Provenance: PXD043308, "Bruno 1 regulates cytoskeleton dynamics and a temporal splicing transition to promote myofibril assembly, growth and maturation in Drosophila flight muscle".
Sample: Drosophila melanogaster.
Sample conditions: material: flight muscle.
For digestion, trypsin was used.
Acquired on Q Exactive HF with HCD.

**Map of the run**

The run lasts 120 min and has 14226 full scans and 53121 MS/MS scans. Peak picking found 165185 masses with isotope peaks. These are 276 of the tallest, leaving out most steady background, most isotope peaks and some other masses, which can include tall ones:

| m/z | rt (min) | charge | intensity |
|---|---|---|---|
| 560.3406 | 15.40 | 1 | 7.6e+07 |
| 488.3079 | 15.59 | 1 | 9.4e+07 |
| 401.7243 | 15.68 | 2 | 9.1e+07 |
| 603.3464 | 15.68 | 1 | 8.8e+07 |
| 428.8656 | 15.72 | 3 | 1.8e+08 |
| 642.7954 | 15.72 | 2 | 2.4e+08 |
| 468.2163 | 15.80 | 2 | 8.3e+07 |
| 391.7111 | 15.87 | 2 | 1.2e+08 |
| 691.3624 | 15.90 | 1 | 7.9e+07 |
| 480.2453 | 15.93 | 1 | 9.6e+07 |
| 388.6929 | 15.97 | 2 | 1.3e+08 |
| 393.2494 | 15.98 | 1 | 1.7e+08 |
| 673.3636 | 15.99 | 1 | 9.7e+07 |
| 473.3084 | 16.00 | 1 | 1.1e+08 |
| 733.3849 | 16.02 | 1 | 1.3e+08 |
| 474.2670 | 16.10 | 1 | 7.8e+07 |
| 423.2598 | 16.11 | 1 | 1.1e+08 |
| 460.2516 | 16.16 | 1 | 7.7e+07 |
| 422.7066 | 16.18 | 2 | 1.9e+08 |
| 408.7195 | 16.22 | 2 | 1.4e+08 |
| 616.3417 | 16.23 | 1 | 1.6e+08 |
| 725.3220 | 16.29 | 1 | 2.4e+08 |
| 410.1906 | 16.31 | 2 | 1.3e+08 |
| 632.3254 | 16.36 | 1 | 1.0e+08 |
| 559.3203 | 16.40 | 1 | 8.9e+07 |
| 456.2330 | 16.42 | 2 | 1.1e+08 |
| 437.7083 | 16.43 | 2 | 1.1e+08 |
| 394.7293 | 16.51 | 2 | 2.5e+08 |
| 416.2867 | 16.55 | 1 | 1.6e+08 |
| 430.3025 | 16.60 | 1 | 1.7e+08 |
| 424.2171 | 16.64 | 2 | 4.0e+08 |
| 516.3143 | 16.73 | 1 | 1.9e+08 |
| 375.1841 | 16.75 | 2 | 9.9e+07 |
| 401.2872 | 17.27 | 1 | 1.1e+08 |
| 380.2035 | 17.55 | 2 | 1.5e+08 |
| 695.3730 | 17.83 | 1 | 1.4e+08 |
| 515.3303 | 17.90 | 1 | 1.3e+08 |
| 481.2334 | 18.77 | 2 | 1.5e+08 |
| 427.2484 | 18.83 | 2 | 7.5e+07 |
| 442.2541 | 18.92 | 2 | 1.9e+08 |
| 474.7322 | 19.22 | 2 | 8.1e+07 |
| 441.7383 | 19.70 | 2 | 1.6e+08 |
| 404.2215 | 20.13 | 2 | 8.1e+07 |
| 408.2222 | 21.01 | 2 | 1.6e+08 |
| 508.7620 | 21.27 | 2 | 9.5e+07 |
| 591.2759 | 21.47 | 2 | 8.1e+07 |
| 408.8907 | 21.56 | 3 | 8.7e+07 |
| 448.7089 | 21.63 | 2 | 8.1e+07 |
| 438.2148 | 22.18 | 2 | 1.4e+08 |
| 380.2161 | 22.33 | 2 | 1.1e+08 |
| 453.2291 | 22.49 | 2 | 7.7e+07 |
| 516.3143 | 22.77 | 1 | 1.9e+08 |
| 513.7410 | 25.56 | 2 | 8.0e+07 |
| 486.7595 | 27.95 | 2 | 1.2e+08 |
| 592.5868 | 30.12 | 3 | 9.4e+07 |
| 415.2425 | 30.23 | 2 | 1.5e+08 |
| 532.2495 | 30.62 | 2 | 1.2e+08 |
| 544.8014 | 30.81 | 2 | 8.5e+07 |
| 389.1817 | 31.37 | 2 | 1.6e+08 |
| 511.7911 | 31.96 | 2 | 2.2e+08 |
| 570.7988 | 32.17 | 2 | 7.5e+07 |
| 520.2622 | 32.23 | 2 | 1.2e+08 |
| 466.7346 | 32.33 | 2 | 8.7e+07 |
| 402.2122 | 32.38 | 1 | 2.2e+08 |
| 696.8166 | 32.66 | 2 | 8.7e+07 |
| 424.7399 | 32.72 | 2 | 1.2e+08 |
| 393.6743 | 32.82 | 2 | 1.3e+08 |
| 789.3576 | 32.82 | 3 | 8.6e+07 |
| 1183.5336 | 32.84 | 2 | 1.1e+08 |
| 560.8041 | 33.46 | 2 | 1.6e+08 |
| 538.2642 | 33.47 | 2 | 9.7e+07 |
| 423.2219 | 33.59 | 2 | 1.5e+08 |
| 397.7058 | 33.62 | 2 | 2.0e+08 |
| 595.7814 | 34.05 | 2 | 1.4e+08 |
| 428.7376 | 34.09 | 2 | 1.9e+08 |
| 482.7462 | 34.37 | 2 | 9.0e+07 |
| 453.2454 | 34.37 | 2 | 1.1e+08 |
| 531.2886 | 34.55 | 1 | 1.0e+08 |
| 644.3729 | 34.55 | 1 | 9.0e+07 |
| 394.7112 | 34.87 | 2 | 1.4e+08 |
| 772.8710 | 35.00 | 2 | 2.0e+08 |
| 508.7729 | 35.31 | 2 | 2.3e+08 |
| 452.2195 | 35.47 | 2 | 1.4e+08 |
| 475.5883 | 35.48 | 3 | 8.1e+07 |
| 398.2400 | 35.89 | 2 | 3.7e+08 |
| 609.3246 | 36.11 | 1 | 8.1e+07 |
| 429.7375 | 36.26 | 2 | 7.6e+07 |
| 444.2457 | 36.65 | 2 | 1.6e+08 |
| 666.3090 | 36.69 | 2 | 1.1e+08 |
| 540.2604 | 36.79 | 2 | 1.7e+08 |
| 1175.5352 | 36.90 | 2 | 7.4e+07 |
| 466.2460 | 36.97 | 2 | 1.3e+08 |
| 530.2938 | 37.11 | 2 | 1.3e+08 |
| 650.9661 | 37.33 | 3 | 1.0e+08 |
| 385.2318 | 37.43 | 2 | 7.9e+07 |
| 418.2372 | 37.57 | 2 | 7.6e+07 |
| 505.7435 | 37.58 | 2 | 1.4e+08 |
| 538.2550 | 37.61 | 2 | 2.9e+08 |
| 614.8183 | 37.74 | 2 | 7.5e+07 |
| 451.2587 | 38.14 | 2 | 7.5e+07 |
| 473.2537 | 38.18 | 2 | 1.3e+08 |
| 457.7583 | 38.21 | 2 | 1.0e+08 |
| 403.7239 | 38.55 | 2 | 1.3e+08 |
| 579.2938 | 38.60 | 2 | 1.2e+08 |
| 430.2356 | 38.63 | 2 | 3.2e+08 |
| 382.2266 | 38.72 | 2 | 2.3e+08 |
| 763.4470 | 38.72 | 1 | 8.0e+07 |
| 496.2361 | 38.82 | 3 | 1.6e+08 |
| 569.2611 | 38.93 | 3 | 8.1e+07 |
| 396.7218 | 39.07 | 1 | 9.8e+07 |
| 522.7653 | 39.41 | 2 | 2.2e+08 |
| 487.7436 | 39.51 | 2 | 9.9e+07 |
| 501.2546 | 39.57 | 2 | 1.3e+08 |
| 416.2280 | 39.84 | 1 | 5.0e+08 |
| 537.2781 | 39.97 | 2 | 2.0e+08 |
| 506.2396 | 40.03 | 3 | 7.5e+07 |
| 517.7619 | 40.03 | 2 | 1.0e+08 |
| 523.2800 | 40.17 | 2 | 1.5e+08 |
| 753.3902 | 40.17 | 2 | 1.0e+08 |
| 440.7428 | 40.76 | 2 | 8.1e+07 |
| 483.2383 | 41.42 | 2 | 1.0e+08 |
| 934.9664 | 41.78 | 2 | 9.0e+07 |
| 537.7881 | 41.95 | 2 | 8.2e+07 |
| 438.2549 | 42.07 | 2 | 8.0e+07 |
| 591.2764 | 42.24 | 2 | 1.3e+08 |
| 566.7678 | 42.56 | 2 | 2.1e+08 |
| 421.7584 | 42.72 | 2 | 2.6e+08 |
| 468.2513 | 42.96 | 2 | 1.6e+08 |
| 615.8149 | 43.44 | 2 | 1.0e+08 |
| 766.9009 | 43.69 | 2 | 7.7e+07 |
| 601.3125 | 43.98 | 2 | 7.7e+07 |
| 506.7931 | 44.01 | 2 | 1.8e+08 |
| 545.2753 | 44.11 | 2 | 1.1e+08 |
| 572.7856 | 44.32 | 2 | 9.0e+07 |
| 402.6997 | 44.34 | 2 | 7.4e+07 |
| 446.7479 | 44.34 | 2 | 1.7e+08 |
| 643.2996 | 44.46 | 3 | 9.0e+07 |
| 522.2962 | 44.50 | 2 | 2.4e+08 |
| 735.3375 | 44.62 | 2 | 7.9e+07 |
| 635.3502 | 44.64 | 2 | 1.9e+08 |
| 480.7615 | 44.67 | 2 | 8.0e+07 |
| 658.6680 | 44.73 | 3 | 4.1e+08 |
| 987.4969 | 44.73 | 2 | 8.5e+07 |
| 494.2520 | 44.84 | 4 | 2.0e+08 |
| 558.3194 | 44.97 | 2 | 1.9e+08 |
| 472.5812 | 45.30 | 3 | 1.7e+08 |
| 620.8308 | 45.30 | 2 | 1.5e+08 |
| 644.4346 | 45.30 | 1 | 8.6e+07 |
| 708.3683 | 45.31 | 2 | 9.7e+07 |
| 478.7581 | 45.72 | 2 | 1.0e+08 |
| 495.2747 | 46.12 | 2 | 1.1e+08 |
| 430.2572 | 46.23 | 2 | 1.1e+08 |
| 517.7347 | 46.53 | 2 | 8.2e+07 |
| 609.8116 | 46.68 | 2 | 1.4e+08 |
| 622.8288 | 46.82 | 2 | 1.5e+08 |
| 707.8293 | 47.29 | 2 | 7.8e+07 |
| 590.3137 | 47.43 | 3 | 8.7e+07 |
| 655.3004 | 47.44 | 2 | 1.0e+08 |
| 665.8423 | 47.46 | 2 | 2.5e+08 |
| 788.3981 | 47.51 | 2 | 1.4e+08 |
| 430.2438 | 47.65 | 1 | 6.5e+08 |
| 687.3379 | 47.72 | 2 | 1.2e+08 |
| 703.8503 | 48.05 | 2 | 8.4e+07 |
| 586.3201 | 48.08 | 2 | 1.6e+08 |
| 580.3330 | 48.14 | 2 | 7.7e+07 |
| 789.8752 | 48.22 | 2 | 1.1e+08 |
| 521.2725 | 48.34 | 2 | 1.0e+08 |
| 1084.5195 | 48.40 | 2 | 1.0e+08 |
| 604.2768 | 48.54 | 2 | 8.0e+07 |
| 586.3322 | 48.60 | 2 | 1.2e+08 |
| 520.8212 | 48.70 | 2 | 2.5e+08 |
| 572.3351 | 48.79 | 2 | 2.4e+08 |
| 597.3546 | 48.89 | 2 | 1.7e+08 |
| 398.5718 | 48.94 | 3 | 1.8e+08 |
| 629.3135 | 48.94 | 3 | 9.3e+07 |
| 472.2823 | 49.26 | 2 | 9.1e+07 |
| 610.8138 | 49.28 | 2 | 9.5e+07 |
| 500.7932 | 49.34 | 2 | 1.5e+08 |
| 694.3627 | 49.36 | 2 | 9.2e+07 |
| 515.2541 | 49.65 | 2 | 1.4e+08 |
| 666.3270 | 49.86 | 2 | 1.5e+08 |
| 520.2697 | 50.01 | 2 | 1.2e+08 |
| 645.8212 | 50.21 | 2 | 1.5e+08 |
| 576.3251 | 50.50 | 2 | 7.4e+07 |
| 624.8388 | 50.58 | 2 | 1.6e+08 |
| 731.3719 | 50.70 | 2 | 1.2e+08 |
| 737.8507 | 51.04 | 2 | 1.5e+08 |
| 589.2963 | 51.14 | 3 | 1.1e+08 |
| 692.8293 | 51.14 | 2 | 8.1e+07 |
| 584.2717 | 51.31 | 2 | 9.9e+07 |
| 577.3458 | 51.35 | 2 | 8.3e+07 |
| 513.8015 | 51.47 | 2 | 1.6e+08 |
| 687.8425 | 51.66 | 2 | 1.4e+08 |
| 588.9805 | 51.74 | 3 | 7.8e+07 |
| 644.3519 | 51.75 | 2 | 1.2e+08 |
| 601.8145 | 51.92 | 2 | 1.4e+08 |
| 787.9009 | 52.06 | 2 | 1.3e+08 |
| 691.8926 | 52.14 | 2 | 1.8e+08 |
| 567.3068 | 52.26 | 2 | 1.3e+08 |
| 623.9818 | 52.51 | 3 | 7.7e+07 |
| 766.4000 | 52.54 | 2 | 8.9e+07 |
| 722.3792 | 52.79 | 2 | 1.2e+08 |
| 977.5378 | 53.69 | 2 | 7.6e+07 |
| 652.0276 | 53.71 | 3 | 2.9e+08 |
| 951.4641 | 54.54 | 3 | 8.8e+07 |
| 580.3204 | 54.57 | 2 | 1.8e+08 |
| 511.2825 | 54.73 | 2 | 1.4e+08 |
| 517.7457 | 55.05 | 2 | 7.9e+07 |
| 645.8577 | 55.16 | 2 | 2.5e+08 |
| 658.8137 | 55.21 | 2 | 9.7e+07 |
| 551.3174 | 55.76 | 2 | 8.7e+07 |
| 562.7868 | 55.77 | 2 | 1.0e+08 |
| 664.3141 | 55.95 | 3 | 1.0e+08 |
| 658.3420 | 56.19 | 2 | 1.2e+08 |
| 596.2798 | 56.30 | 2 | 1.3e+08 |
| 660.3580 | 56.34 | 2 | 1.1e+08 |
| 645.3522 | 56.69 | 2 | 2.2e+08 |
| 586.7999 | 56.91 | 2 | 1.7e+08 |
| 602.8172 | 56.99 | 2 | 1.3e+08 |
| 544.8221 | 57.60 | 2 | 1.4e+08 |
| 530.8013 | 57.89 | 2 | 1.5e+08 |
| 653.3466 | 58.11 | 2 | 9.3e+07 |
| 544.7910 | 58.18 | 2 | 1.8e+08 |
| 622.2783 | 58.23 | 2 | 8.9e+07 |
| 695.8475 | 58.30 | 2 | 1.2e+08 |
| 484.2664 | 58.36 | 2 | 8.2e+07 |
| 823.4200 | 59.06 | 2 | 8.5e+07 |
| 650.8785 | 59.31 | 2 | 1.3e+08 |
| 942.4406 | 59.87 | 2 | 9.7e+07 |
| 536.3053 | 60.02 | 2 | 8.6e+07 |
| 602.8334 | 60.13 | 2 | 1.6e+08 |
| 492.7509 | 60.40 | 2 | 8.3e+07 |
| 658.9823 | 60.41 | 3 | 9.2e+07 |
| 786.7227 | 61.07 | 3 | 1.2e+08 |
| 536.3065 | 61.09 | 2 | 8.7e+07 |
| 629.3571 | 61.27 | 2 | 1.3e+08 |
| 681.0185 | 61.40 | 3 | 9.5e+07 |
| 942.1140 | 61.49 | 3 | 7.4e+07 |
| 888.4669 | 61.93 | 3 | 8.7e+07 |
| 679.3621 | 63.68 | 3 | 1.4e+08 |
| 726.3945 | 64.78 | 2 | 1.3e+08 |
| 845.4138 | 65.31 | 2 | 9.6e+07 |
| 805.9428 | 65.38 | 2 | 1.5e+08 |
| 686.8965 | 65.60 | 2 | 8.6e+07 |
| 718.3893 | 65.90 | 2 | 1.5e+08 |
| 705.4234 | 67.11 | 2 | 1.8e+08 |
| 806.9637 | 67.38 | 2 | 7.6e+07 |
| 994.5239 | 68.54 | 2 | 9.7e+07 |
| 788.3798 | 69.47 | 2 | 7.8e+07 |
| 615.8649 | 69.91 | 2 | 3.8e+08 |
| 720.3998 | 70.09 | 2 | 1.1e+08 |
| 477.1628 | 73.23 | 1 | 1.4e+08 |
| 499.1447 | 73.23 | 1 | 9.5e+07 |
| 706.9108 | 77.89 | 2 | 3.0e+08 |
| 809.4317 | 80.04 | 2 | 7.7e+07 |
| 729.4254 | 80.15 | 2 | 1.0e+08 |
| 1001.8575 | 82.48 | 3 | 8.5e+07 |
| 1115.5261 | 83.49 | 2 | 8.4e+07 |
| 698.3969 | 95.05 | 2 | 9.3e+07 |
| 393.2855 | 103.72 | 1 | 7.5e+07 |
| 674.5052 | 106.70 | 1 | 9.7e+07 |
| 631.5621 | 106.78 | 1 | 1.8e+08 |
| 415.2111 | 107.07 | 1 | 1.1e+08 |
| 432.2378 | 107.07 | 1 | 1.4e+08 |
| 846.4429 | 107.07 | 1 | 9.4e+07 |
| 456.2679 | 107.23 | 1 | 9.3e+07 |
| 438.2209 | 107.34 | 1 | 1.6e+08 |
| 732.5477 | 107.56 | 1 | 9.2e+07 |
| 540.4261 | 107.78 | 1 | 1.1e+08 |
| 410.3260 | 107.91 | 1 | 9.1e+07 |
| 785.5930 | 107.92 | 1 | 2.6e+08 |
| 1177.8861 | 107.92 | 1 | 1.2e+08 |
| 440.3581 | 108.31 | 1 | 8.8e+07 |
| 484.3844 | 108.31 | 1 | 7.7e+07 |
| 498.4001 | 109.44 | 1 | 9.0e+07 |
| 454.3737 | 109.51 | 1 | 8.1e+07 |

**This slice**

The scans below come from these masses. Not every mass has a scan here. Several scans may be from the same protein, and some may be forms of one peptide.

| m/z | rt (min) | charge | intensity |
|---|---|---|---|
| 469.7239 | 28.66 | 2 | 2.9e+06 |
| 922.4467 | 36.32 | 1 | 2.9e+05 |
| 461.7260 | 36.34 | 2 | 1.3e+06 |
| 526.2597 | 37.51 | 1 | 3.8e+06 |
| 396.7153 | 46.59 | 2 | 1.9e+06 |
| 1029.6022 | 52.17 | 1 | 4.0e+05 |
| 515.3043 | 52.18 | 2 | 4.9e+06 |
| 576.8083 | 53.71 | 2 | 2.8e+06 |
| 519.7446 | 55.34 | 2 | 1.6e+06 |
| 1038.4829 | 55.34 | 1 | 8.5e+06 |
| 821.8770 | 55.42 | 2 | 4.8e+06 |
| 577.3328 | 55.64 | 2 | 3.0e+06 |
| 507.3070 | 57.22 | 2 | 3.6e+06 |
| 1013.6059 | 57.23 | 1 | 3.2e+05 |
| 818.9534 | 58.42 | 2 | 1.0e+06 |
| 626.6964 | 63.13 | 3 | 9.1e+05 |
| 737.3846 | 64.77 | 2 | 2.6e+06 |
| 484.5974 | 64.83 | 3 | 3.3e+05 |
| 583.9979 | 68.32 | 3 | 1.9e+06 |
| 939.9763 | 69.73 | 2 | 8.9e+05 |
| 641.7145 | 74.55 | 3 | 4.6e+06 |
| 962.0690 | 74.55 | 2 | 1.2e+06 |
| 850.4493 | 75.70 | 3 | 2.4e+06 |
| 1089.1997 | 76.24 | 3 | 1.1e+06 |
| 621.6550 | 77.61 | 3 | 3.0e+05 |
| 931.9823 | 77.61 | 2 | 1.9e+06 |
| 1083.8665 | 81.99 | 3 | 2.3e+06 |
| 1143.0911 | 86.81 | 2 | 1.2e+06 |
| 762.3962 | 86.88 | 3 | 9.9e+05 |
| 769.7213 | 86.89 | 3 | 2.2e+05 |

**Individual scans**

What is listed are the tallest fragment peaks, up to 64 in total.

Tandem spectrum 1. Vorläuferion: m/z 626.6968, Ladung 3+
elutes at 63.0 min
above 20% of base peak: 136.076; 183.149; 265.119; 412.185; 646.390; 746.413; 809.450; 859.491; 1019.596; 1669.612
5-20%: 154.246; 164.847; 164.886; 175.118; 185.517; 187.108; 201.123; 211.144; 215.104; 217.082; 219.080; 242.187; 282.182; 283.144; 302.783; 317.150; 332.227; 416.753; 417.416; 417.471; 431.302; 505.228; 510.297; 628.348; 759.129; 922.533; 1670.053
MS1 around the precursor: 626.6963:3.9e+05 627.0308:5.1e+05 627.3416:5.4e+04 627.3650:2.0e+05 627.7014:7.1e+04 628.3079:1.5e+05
Sequences that fit: {"IKLDEFLPIYSQVKK(+57.02)": "low", "IKLDEFLPIYSQVK(+57.02)K": "very low"}
Positional isomers that this scan does not fully resolve.
Ion assignments, assuming the first:
136.076 immonium Y
183.149 LP-CO internal
187.108 y1-NH3
211.144 LP internal
242.187 b2
332.227 y2
431.302 y3
505.228 LDEF internal
510.297 y8 2+
646.390 y5
746.413 b6
809.450 y6
859.491 b7
922.533 y7
1019.596 y8

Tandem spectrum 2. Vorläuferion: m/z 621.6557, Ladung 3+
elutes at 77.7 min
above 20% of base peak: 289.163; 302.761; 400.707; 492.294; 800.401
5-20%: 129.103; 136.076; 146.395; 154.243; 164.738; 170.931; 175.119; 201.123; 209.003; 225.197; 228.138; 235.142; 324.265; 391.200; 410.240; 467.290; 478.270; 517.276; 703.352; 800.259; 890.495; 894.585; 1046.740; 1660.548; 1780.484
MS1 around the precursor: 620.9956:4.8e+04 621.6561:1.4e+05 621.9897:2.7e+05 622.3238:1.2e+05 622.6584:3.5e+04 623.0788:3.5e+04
Sequences that fit: {"YVQVMTEVLPWLDNR": "high"}
Ion assignments:
136.076 immonium Y
175.119 y1
235.142 a2
289.163 y2
391.200 b3
400.707 y6 2+
517.276 y4
703.352 y5
800.401 y6

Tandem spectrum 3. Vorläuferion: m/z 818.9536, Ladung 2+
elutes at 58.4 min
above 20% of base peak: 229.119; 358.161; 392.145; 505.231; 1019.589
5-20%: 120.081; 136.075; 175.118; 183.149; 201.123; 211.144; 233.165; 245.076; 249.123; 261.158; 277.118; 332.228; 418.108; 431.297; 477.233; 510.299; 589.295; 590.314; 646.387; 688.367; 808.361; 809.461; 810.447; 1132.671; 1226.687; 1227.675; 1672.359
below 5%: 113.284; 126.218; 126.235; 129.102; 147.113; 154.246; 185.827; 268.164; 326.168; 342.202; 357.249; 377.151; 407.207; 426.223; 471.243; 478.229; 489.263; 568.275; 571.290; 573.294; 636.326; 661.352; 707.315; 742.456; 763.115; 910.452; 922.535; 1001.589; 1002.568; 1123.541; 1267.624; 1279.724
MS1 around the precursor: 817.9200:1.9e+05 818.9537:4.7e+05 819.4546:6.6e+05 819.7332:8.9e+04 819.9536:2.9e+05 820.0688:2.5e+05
Sequences that fit: {"LDEFLPIYSQVK(+57.02)K": "high"}
Ion assignments:
120.081 immonium F
129.102 y1-H2O
136.075 immonium Y
147.113 y1
183.149 LP-CO internal
201.123 a2
211.144 LP internal
229.119 b2
233.165 FL-CO internal
245.076 DE internal
249.123 EF-CO internal
261.158 FL internal
277.118 EF internal
332.228 y2
358.161 b3
392.145 DEF internal
431.297 y3
477.233 a4
478.229 YSQV internal
505.231 b4
510.299 y8 2+
589.295 PIYSQ internal
646.387 y5
688.367 PIYSQV internal
809.461 y6
810.447 prec-NH3 2+
922.535 y7
1001.589 y8-H2O
1002.568 y8-NH3
1019.589 y8
1132.671 y9
1279.724 y10

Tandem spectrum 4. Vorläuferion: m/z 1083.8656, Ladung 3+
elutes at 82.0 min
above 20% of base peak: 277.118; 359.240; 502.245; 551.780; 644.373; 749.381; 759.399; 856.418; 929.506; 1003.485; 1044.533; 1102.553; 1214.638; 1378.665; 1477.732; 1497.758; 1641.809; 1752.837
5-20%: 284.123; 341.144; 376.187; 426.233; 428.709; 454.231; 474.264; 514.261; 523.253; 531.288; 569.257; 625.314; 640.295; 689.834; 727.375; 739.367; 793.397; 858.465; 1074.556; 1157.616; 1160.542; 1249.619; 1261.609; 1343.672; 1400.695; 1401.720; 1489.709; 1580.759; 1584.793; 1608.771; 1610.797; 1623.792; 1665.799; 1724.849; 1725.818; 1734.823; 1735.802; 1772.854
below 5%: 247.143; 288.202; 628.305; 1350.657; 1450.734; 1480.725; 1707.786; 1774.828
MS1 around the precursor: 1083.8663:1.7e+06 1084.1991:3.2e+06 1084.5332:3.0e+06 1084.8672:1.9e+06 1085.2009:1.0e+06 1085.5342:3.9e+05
Sequences that fit: {"REVENVEFVFEVMGSPGEGIDAVDLGDALR": "very high"}
Ion assignments:
247.143 FV internal
277.118 EF internal
284.123 PGE internal
288.202 y2
341.144 PGEG internal
359.240 y3
376.187 VEF internal
428.709 b7 2+
454.231 PGEGI internal
474.264 y4
502.245 b8 2+
514.261 b4
523.253 EFVF internal
531.288 y5
551.780 b9 2+
569.257 PGEGID internal
625.314 b10 2+
628.305 b5
644.373 y6
689.834 b11 2+
727.375 b6
739.367 b12 2+
749.381 y15 2+
759.399 y7
856.418 b7
858.465 y8
929.506 y9
1003.485 b8
1044.533 y10
1074.556 a9
1102.553 b9
1157.616 y11
1214.638 y12
1249.619 b10
1343.672 y13
1378.665 b11
1400.695 y14
1477.732 b12
1480.725 y15-NH3
1497.758 y15
1584.793 y16
1608.771 b13
1623.792 y17-H2O
1641.809 y17
1665.799 b14
1734.823 b15-H2O
1735.802 b15-NH3
1752.837 b15
1772.854 y18

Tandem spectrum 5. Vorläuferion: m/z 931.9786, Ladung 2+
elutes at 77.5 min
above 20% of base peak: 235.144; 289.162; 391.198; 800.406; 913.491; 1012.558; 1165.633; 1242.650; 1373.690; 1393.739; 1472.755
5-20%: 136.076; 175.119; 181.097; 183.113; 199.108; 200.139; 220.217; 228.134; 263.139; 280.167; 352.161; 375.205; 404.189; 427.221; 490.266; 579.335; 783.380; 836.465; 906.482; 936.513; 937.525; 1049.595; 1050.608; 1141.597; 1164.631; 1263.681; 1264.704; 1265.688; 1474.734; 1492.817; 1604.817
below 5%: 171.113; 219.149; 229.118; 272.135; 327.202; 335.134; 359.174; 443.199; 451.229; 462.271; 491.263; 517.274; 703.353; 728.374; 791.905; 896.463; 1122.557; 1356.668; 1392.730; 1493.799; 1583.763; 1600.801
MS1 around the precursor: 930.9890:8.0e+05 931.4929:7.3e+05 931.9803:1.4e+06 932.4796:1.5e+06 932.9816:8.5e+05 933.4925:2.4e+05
The same neutral mass as scan 2, at another charge and at about the same time. Shared peaks include scan 2's b3, y1, y2, y4, y5 and y6.
Sequences that fit: {"YVQVMTEVLPWLDNR": "very high"}
Ion assignments:
136.076 immonium Y
175.119 y1
200.139 VQ-CO internal
228.134 VQ internal
229.118 EV internal
235.144 a2
263.139 b2
272.135 y2-NH3
289.162 y2
327.202 VQV internal
359.174 QVM internal
391.198 b3
404.189 y3
462.271 a4
490.266 b4
517.274 y4
703.353 y5
728.374 y12-NH3 2+
783.380 y6-NH3
791.905 y13-H2O 2+
800.406 y6
896.463 y7-NH3
913.491 y7
1012.558 y8
1141.597 y9
1242.650 y10
1356.668 y11-NH3
1373.690 y11
1472.755 y12
Likely interfering peptide: GNPTVEVDLTTELGLFR (2+), giving y8 936.513, y9 1049.595, y10 1164.631, y12 1392.730

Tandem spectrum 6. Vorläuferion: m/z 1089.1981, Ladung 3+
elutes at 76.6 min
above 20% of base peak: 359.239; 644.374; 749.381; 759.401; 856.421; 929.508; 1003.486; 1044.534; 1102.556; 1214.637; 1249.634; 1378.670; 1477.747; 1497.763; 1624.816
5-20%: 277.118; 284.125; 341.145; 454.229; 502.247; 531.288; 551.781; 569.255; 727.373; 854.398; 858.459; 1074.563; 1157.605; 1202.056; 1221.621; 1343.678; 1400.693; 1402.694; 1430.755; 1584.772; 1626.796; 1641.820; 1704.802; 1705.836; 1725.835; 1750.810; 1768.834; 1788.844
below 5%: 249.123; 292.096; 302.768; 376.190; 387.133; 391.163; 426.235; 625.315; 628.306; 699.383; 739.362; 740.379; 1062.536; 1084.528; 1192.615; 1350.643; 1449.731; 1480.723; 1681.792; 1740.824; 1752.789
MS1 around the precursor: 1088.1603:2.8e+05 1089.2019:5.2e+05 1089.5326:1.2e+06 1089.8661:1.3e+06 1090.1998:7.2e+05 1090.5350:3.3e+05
Relative to scan 4, this peptide measures about 16.00 Da heavier. Shared peaks include that scan's y11, y12, y13, y14, y15, y15 2+, y16 and y17. Shifted by that mass: scan 4's b14 to 1681.792, b15 to 1768.834, y18 to 1788.844.
Sequences that fit: {"REVENVEFVFEVM(+15.99)GSPGEGIDAVDLGDALR": "very high"}
Ion assignments:
249.123 b4-NH3 2+
277.118 EF internal
284.125 PGE internal
292.096 M(+15.99)GS internal
341.145 PGEG internal
359.239 y3
376.190 VEF internal
391.163 VM(+15.99)GS internal
454.229 PGEGI internal
502.247 b8 2+
531.288 y5
551.781 b9 2+
569.255 PGEGID internal
625.315 b10 2+
628.306 b5
644.374 y6
699.383 a6
727.373 b6
739.362 b12 2+
740.379 y15-H2O 2+
749.381 y15 2+
759.401 y7
856.421 b7
858.459 y8
929.508 y9
1003.486 b8
1044.534 y10
1074.563 a9
1102.556 b9
1157.605 y11
1214.637 y12
1221.621 a10
1249.634 b10
1343.678 y13
1378.670 b11
1400.693 y14
1449.731 a12
1477.747 b12
1480.723 y15-NH3
1497.763 y15
1584.772 y16
1641.820 y17
1681.792 b14
1740.824 a15
1750.810 b15-H2O
1768.834 b15
1788.844 y18

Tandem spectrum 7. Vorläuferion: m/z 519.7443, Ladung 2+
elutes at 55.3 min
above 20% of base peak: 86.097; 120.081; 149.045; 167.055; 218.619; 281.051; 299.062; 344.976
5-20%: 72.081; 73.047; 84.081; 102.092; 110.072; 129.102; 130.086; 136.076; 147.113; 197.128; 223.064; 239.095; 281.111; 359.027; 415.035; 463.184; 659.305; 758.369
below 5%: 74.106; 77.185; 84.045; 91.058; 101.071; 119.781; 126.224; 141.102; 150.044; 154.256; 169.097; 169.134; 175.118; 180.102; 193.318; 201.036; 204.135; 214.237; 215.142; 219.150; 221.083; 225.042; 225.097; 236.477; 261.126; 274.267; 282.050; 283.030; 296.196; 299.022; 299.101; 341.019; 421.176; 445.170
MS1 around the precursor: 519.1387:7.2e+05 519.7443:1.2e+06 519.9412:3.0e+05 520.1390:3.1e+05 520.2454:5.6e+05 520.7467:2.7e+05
Sequences that fit: {"LM(+15.99)SDPVVFD": "high"}
Ion assignments:
72.081 immonium V
86.097 immonium L/I
120.081 immonium F
197.128 b2-CH4SO
261.126 b2
281.111 y2
296.196 PVV internal
445.170 b4-H2O
463.184 b4
659.305 b6
758.369 b7

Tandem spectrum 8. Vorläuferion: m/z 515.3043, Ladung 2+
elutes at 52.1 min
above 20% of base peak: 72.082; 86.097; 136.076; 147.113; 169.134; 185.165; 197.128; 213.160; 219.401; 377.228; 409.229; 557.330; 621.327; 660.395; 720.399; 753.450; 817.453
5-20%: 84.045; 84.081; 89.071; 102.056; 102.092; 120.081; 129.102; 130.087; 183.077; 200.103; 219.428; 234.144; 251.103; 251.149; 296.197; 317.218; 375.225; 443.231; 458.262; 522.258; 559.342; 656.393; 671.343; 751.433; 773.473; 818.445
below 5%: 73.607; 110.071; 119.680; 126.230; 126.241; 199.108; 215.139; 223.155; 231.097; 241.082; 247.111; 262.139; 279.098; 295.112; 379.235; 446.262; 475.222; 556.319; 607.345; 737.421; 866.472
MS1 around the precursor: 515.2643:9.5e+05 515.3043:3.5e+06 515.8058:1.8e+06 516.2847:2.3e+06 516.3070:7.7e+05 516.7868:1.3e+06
Sequences that fit: {"VLPVVM(+15.99)LDK": "very high"}
Ion assignments:
72.082 immonium V
84.081 immonium K-NH3
86.097 immonium L/I
129.102 y1-H2O
130.087 y1-NH3
147.113 y1
169.134 PV-CO internal
185.165 a2
197.128 PV internal
213.160 b2
247.111 VM(+15.99) internal
262.139 y2
296.197 PVV internal
375.225 y3
377.228 y7-CH4SO 2+
409.229 y7 2+
443.231 PVVM(+15.99) internal
458.262 y4-CH4SO
475.222 VM(+15.99)LD internal
522.258 y4
556.319 PVVM(+15.99)L internal
557.330 y5-CH4SO
621.327 y5
671.343 PVVM(+15.99)LD internal
720.399 y6
753.450 y7-CH4SO
817.453 y7
Likely interfering peptide: EELTLEGIK (2+), giving y3 317.218, y4 446.262, y5 559.342, y6 660.395, y7 773.473

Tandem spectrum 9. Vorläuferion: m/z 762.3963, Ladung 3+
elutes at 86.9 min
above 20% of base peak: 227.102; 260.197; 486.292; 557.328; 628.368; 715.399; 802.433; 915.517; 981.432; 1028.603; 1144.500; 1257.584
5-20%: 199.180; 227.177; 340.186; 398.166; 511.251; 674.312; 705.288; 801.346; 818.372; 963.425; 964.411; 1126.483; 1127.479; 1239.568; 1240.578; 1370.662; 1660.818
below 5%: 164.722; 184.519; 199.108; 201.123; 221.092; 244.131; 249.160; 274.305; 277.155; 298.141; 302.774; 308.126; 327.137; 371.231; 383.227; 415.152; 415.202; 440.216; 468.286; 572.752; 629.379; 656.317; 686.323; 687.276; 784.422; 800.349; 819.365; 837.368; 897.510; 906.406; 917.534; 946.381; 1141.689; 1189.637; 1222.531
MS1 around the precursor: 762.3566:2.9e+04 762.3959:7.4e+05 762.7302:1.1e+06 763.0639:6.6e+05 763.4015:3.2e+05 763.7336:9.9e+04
Sequences that fit: {"YGSPANDLYYLILSSAAPELK": "very high"}
Ion assignments:
199.108 PE-CO internal
199.180 LI-CO internal
201.123 LS internal
221.092 b2
227.102 PE internal
227.177 LI internal
249.160 LY-CO internal
260.197 y2
277.155 LY internal
298.141 APE internal
308.126 b3
327.137 YY internal
340.186 PEL internal
371.231 y3-H2O
398.166 PAND internal
440.216 LYY internal
468.286 y4-H2O
486.292 y4
511.251 PANDL internal
557.328 y5
628.368 y6
674.312 PANDLY internal
687.276 b7-H2O
705.288 b7
715.399 y7
784.422 y8-H2O
801.346 b8-NH3
802.433 y8
818.372 b8
897.510 y9-H2O
915.517 y9
963.425 b9-H2O
964.411 b9-NH3
981.432 b9
1028.603 y10
1126.483 b10-H2O
1127.479 b10-NH3
1141.689 y11
1144.500 b10
1239.568 b11-H2O
1257.584 b11
1370.662 b12

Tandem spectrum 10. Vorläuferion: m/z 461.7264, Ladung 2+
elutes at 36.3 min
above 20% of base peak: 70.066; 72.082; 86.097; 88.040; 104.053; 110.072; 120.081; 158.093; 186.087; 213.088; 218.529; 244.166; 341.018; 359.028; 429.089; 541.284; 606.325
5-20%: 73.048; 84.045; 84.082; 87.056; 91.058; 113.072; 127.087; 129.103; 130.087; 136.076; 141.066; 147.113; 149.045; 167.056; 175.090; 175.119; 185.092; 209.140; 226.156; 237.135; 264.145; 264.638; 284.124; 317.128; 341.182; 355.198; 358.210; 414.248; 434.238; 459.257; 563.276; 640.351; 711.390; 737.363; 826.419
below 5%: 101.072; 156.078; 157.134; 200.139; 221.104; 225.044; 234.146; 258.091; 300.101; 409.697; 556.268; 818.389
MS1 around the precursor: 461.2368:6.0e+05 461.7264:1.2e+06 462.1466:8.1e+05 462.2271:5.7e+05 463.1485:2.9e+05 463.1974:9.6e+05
Sequences that fit: {"NAMFTNPK": "very high"}
Ion assignments:
70.066 immonium P
84.082 immonium K-NH3
87.056 a1
104.053 immonium M
120.081 immonium F
129.103 y1-H2O
130.087 y1-NH3
147.113 y1
158.093 a2
186.087 b2
226.156 y2-H2O
244.166 y2
300.101 b3-NH3
317.128 b3
341.182 y3-NH3
358.210 y3
459.257 y4
606.325 y5
737.363 y6

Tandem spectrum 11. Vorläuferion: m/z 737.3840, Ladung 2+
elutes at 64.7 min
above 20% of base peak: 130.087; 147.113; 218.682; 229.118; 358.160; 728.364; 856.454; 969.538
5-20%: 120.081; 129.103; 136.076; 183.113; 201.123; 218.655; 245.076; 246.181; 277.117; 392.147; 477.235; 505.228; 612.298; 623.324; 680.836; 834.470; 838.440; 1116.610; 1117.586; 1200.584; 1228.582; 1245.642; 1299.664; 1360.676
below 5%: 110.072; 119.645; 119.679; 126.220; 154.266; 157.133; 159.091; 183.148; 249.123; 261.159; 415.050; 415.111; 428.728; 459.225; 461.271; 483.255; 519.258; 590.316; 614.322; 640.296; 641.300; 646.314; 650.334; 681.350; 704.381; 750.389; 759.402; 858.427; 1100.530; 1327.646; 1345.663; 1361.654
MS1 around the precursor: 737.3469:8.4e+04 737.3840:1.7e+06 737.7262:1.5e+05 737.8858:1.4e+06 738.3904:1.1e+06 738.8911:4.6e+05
Sequences that fit: unknown

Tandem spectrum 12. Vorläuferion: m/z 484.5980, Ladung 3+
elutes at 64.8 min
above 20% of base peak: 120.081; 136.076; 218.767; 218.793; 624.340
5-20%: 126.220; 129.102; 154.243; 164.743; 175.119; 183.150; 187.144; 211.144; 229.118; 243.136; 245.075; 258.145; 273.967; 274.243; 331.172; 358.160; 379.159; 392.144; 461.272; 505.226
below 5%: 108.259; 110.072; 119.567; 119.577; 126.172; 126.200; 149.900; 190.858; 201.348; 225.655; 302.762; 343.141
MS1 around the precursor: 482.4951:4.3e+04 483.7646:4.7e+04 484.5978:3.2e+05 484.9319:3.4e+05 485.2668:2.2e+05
Compared with scan 3, this peptide measures about 185.12 Da lighter. Shared peaks include that scan's b2, b3 and b4. Moved by the same mass: scan 3's y5 to 461.272 (y4 here), y6 to 624.340 (y5 here).
Sequences that fit: {"LDEFLPIYSQVK": "high"}
Ion assignments:
120.081 immonium F
129.102 y1-H2O
136.076 immonium Y
229.118 b2
358.160 b3
379.159 YSQ internal
392.144 DEF internal
461.272 y4
505.226 b4
624.340 y5

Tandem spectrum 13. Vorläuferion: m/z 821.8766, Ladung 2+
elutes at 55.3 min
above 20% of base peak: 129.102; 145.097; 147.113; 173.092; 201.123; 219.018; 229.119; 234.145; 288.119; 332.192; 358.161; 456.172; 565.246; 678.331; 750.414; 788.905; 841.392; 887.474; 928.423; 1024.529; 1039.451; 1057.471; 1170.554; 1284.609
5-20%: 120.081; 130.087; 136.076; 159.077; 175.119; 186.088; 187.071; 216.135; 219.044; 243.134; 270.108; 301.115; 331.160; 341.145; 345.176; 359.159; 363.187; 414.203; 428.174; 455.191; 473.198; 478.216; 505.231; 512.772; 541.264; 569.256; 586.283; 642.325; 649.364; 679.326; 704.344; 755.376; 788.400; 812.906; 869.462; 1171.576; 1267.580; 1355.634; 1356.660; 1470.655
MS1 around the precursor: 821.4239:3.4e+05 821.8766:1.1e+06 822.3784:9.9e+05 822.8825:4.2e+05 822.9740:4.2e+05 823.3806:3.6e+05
Sequences that fit: {"TADANLESYISDESK": "very high"}
Ion assignments:
129.102 y1-H2O
130.087 y1-NH3
136.076 immonium Y
145.097 a2
147.113 y1
159.077 AD-CO internal
173.092 b2
186.088 AN internal
187.071 AD internal
201.123 IS internal
216.135 y2-H2O
234.145 y2
243.134 LE internal
270.108 b3-H2O
288.119 b3
301.115 DAN internal
331.160 a4
341.145 b4-H2O
345.176 y3-H2O
359.159 b4
363.187 y3
455.191 b5-H2O
456.172 b5-NH3
473.198 b5
478.216 y4
565.246 y5
569.256 b6-NH3
586.283 b6
678.331 y6
841.392 y7
928.423 y8
1039.451 y9-H2O
1057.471 y9
1170.554 y10
1267.580 y11-NH3
1355.634 y12
1470.655 y13

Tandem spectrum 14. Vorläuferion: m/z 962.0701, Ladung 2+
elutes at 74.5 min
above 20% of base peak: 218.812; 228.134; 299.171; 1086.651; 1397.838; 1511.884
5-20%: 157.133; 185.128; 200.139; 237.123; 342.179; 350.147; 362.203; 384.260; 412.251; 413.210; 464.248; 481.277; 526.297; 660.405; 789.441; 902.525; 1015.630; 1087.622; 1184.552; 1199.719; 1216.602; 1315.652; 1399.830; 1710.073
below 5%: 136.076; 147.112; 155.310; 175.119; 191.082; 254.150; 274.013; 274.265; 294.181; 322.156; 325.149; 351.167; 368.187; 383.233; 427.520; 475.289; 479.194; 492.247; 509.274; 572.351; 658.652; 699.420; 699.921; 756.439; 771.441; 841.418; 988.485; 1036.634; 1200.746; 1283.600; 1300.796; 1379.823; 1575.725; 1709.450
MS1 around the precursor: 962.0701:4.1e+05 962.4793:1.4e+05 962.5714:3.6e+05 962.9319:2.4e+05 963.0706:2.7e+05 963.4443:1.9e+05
Sequences that fit: {"ALNLNPTLALIEK(+57.02)LGGTK": "high"}
Ion assignments:
147.112 y1
157.133 a2
185.128 b2
200.139 LN-CO internal
228.134 LN internal
299.171 b3
342.179 NLN internal
362.203 y4
384.260 a4
412.251 b4
475.289 y5
509.274 b5-NH3
526.297 b5
660.405 y6
699.420 y13 2+
699.921 y13 2+ isotope
756.439 y14 2+
771.441 y7-H2O
789.441 y7
902.525 y8
1015.630 y9
1086.651 y10
1199.719 y11
1300.796 y12
1379.823 y13-H2O
1397.838 y13
1511.884 y14

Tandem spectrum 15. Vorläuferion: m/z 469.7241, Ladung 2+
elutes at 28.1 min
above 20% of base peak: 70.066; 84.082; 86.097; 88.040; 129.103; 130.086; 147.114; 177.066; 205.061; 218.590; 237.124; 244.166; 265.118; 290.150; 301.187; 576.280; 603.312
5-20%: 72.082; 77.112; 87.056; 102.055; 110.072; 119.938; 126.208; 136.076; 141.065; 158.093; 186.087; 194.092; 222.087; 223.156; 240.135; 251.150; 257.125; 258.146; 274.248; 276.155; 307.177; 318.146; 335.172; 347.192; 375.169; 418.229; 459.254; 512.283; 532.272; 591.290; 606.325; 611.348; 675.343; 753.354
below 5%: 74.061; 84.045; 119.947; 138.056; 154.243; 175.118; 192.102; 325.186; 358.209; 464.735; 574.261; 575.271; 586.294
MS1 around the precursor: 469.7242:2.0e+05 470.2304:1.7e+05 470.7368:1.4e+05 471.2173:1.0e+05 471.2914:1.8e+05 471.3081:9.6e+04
Compared with scan 10, the neutral mass is about 16.00 Da heavier. Shared peaks include scan 10's b2, y1, y2, y3, y4 and y5. Shifted by that mass: that scan's y6 to 753.354.
Sequences that fit: {"NAM(+15.99)FTNPK": "very high"}
Ion assignments:
70.066 immonium P
74.061 immonium T
84.082 immonium K-NH3
87.056 a1
129.103 y1-H2O
130.086 y1-NH3
147.114 y1
158.093 a2
186.087 b2
244.166 y2
358.209 y3
459.254 y4
606.325 y5
753.354 y6

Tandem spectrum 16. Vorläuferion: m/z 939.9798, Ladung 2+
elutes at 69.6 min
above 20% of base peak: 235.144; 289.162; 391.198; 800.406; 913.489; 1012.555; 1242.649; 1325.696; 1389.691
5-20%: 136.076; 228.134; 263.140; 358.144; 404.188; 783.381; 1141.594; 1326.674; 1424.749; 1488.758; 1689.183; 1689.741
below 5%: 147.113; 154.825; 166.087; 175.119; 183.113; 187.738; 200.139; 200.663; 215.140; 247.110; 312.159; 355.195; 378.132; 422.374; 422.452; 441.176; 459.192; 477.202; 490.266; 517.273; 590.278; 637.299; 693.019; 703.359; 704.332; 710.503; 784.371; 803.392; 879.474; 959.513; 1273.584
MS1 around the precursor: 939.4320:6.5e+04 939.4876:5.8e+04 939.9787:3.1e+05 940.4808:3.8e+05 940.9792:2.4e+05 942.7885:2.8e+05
Relative to scan 2, this peptide measures about 16.00 Da heavier. The peaks in common include scan 2's b3, y1, y2, y4, y5 and y6.
Sequences that fit: {"YVQVM(+15.99)TEVLPWLDNR": "very high"}
Ion assignments:
136.076 immonium Y
175.119 y1
200.139 VQ-CO internal
228.134 VQ internal
235.144 a2
247.110 VM(+15.99) internal
263.140 b2
289.162 y2
378.132 M(+15.99)TE internal
391.198 b3
404.188 y3
477.202 VM(+15.99)TE internal
490.266 b4
517.273 y4
637.299 b5
703.359 y5
783.381 y6-NH3
800.406 y6
803.392 b7-CH4SO
913.489 y7
1012.555 y8
1141.594 y9
1242.649 y10
1389.691 y11
1424.749 y12-CH4SO
1488.758 y12

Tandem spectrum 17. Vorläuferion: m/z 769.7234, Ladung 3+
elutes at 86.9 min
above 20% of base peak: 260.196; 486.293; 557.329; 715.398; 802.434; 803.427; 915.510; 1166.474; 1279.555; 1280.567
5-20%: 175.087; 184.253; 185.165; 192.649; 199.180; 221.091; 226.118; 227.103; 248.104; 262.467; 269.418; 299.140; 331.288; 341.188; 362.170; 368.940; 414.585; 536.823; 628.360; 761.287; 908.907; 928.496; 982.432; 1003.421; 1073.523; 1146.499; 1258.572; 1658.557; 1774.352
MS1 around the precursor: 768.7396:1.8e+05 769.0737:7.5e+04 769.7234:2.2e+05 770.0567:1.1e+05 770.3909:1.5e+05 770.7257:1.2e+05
Compared with scan 9, this peptide measures about 21.98 Da heavier. Shared peaks include that scan's b2, y2, y4, y5, y6, y7, y8 and y9. Moved by the same mass: that scan's b9 to 1003.421, b10 to 1166.474, b11 to 1279.555.
Sequences that fit: {"YGSPANDLYYLILSSAAPELK with a sodium ion in place of a proton (+21.982 Da); the site is not settled": "high"}
Ion assignments:
221.091 b2
227.103 PE internal
260.196 y2
486.293 y4
557.329 y5
628.360 y6
715.398 y7
802.434 y8
915.510 y9
1003.421 b9
1166.474 b10
1279.555 b11
1280.567 b11 isotope

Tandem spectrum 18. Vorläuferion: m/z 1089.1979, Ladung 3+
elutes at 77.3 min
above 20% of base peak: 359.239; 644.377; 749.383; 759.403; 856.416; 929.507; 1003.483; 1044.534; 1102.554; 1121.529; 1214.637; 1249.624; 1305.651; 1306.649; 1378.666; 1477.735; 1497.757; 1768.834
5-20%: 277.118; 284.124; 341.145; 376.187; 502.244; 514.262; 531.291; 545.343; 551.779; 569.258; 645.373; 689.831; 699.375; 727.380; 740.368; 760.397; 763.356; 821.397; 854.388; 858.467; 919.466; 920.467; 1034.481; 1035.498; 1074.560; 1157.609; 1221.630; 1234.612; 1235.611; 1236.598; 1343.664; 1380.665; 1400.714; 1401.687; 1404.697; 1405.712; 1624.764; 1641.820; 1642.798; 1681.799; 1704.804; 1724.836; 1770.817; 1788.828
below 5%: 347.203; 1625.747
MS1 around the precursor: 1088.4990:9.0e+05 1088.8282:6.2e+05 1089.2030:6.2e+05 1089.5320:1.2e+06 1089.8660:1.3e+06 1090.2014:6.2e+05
Same precursor as scan 6. The peaks in common include scan 6's y11, y12, y13, y14, y15, y15 2+, y17 and y18.
Sequences that fit: {"REVENVEFVFEVM(+15.99)GSPGEGIDAVDLGDALR": "very high"}
Ion assignments:
277.118 EF internal
284.124 PGE internal
341.145 PGEG internal
359.239 y3
376.187 VEF internal
502.244 b8 2+
514.262 b4
531.291 y5
551.779 b9 2+
569.258 PGEGID internal
644.377 y6
689.831 b11 2+
699.375 a6
727.380 b6
740.368 y15-H2O 2+
749.383 y15 2+
759.403 y7
821.397 y17 2+
856.416 b7
858.467 y8
929.507 y9
1003.483 b8
1044.534 y10
1074.560 a9
1102.554 b9
1157.609 y11
1214.637 y12
1221.630 a10
1249.624 b10
1343.664 y13
1378.666 b11
1400.714 y14
1477.735 b12
1497.757 y15
1624.764 b13
1641.820 y17
1681.799 b14
1724.836 y18-CH4SO
1768.834 b15
1770.817 y18-H2O
1788.828 y18

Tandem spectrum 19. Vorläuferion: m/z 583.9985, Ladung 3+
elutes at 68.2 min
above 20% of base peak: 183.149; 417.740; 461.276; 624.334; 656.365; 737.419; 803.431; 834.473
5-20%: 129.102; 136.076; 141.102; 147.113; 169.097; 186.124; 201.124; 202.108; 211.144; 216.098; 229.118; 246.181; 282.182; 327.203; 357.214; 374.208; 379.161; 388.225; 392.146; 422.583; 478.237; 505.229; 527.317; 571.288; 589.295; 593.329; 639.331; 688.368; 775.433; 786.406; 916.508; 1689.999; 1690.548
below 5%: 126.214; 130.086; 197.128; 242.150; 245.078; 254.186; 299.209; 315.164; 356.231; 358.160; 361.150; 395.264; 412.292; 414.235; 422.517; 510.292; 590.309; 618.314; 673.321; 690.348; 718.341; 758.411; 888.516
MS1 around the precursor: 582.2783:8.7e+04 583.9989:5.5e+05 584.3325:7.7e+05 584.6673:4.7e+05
Compared with scan 12, the neutral mass is about 298.20 Da heavier. Recurring here: that scan's y4 and y5. Shifted by that mass: that scan's b2 to 527.317 (b4 here), b3 to 656.365 (b5 here), b4 to 803.431 (b6 here).
Sequences that fit: {"IK(+57.02)LDEFLPIYSQVK": "low", "(+57.02)-IKLDEFLPIYSQVK": "very low"}
Positional isomers that this scan does not fully resolve.
Ion assignments, assuming the first:
129.102 y1-H2O
130.086 y1-NH3
136.076 immonium Y
141.102 b2-H2O 2+
147.113 y1
183.149 LP-CO internal
201.124 LD-CO internal
211.144 LP internal
216.098 SQ internal
229.118 LD internal
245.078 DE internal
246.181 y2
282.182 b2-NH3
299.209 b2
315.164 SQV internal
356.231 y3-H2O
357.214 y3-NH3
358.160 LDE internal
361.150 YSQ-H2O internal
374.208 PIY internal
379.161 YSQ internal
392.146 DEF internal
395.264 b3-NH3
412.292 b3
414.235 K(+57.02)LD internal
417.740 y7 2+
461.276 y4
505.229 LDEF internal
510.292 b4-NH3
527.317 b4
589.295 PIYSQ internal
624.334 y5
639.331 b5-NH3
656.365 b5
688.368 PIYSQV internal
737.419 y6
775.433 a6
786.406 b6-NH3
803.431 b6
834.473 y7
888.516 a7
916.508 b7

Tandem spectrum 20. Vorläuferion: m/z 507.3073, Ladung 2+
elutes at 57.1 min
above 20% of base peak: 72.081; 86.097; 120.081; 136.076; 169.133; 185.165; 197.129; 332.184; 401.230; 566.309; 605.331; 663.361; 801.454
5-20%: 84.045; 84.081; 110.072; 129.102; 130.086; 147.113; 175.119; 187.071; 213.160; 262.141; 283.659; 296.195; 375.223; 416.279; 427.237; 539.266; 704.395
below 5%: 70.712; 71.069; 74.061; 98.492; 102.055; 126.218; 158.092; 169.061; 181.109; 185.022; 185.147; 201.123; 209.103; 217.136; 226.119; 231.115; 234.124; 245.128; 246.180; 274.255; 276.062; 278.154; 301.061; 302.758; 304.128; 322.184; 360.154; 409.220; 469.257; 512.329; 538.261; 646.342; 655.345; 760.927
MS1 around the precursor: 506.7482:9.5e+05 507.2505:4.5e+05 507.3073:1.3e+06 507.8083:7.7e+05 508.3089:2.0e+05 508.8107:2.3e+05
Against scan 8, this peptide measures about 15.99 Da lighter. Shared peaks include scan 8's b2, y1, y2 and y3. Moved by the same mass, divided by the ion's charge: that scan's y5 to 605.331, y6 to 704.395, y7 to 801.454, y7 2+ to 401.230.
Sequences that fit: {"VLPVVMLDK": "very high"}
Ion assignments:
72.081 immonium V
84.081 immonium K-NH3
86.097 immonium L/I
129.102 y1-H2O
130.086 y1-NH3
147.113 y1
185.165 a2
213.160 b2
262.141 y2
296.195 PVV internal
375.223 y3
401.230 y7 2+
427.237 PVVM internal
605.331 y5
655.345 PVVMLD internal
704.395 y6
801.454 y7

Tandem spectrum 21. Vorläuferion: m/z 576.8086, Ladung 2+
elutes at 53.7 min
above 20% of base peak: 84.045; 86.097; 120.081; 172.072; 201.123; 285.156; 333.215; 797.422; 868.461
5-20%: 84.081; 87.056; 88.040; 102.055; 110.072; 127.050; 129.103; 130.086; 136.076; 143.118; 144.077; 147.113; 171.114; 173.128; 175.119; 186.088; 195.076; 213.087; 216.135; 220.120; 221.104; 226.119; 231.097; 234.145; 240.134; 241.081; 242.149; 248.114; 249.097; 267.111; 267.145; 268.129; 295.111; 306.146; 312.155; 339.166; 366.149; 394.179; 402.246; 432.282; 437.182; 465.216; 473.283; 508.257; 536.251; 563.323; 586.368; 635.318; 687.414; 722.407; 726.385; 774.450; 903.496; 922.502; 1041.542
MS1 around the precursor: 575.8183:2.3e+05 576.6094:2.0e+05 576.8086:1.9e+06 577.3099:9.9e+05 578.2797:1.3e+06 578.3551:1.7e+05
Sequences that fit: {"NGLAAYMVVSK": "very high"}
Ion assignments:
84.081 immonium K-NH3
86.097 immonium L/I
87.056 a1
129.103 y1-H2O
130.086 y1-NH3
136.076 immonium Y
143.118 GL-CO internal
144.077 a2
147.113 y1
171.114 GL internal
172.072 b2
216.135 y2-H2O
234.145 y2
242.149 GLA internal
267.145 b3-H2O
268.129 b3-NH3
285.156 b3
295.111 YM internal
306.146 AAY internal
333.215 y3
339.166 b4-NH3
366.149 AYM internal
394.179 YMV internal
432.282 y4
465.216 AYMV internal
563.323 y5
726.385 y6
797.422 y7
868.461 y8

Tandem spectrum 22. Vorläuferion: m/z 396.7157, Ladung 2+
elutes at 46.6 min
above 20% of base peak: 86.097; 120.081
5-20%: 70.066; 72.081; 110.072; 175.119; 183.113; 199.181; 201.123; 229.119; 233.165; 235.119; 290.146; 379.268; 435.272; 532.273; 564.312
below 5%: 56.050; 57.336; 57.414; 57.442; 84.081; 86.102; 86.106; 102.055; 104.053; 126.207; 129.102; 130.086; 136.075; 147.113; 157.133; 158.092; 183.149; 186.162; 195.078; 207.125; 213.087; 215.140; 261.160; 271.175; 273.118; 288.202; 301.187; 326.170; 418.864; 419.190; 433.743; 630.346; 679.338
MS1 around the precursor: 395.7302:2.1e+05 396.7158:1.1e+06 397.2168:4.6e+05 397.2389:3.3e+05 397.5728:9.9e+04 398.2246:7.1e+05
Sequences that fit: {"FISSPNK": "low"}
Ion assignments:
70.066 immonium P
84.081 immonium K-NH3
86.097 immonium L/I
120.081 immonium F
129.102 y1-H2O
130.086 y1-NH3
147.113 y1
183.113 IS-H2O internal
201.123 IS internal
233.165 a2
261.160 b2
532.273 b5

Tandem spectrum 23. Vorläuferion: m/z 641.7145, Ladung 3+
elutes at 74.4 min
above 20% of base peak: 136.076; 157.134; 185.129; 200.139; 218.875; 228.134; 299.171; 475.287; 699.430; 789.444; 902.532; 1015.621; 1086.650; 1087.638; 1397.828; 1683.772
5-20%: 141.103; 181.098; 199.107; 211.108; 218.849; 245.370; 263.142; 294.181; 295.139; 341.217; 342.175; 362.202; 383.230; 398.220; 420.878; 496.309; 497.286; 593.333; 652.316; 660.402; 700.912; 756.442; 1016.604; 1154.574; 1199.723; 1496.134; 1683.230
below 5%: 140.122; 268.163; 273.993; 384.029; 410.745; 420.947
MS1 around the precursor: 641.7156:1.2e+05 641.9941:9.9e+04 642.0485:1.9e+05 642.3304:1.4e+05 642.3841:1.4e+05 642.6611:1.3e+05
The same neutral mass as scan 14, in a different charge state and at about the same time. Recurring here: that scan's y7, y8, y9, y10, y11, y13, y13 2+ and y14 2+.
Sequences that fit: {"ALNLNPTLALIEK(+57.02)LGGTK": "moderate"}
Ion assignments:
157.134 a2
181.098 PT-H2O internal
185.129 b2
199.107 PT internal
200.139 LN-CO internal
228.134 LN internal
299.171 b3
341.217 LNL internal
342.175 NLN internal
362.202 y4
383.230 PTLA internal
475.287 y5
496.309 PTLAL internal
660.402 y6
699.430 y13 2+
756.442 y14 2+
789.444 y7
902.532 y8
1015.621 y9
1086.650 y10
1199.723 y11
1397.828 y13

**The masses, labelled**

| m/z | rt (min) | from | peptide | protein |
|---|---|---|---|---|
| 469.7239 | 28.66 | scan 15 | NAM(+15.99)FTNPK | IP12379p (Q29QT8) |
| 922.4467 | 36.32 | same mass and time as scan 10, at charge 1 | NAMFTNPK | IP12379p (Q29QT8) |
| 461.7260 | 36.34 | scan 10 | NAMFTNPK | IP12379p (Q29QT8) |
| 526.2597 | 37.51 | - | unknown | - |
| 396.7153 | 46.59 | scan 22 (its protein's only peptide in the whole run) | FISSPNK (only a guess) | Shaw, if the peptide is right (rests on one peptide) |
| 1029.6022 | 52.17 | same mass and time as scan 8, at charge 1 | VLPVVM(+15.99)LDK | IP12379p (Q29QT8) |
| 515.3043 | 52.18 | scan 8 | VLPVVM(+15.99)LDK | IP12379p (Q29QT8) |
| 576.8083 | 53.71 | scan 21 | NGLAAYMVVSK | IP12379p (Q29QT8) |
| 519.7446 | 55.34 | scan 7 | LM(+15.99)SDPVVFD | Mlc1 |
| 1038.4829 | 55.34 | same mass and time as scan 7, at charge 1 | LM(+15.99)SDPVVFD | Mlc1 |
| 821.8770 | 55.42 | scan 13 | TADANLESYISDESK | IP12379p (Q29QT8) |
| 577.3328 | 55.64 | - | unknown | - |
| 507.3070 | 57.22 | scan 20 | VLPVVMLDK | IP12379p (Q29QT8) |
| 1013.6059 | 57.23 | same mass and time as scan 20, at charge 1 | VLPVVMLDK | IP12379p (Q29QT8) |
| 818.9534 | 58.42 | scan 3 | LDEFLPIYSQVK(+57.02)K | Mlc1 |
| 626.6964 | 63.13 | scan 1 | IKLDEFLPIYSQVKK(+57.02) (only a guess) | Mlc1, if the peptide is right |
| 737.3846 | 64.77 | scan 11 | unknown | - |
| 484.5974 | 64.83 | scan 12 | LDEFLPIYSQVK | Mlc1 |
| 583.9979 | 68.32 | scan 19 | IK(+57.02)LDEFLPIYSQVK (uncertain) | Mlc1, if the peptide is right |
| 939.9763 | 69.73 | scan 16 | YVQVM(+15.99)TEVLPWLDNR | IP12379p (Q29QT8) |
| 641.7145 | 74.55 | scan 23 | ALNLNPTLALIEK(+57.02)LGGTK (uncertain) | Mlc1, if the peptide is right |
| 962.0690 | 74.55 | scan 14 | ALNLNPTLALIEK(+57.02)LGGTK | Mlc1 |
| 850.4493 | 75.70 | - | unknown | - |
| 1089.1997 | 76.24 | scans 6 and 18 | REVENVEFVFEVM(+15.99)GSPGEGIDAVDLGDALR | Mlc1 |
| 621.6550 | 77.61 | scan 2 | YVQVMTEVLPWLDNR | IP12379p (Q29QT8) |
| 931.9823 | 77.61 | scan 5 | YVQVMTEVLPWLDNR | IP12379p (Q29QT8) |
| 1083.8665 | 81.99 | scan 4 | REVENVEFVFEVMGSPGEGIDAVDLGDALR | Mlc1 |
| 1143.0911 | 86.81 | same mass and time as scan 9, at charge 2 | YGSPANDLYYLILSSAAPELK | IP12379p (Q29QT8) |
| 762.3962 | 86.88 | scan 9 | YGSPANDLYYLILSSAAPELK | IP12379p (Q29QT8) |
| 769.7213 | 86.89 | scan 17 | YGSPANDLYYLILSSAAPELK with a sodium ion in place of a proton (+21.982 Da); the site is not settled | IP12379p (Q29QT8) |

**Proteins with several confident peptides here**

- Scans 2, 5, 8, 9, 10, 13, 15, 16, 17, 20 and 21: 6 peptides of IP12379p (Q29QT8). These scans cover residues 293-313, 354-388 and 391-413 of its 419 residues.
- Scans 3, 4, 6, 7, 12, 14 and 18: 5 peptides of Myosin light chain alkali (Mlc1, P06742). These scans cover residues 7-54, 63-75 and 147-155 of its 155 residues. Scans 1, 19 and 23 may belong here too.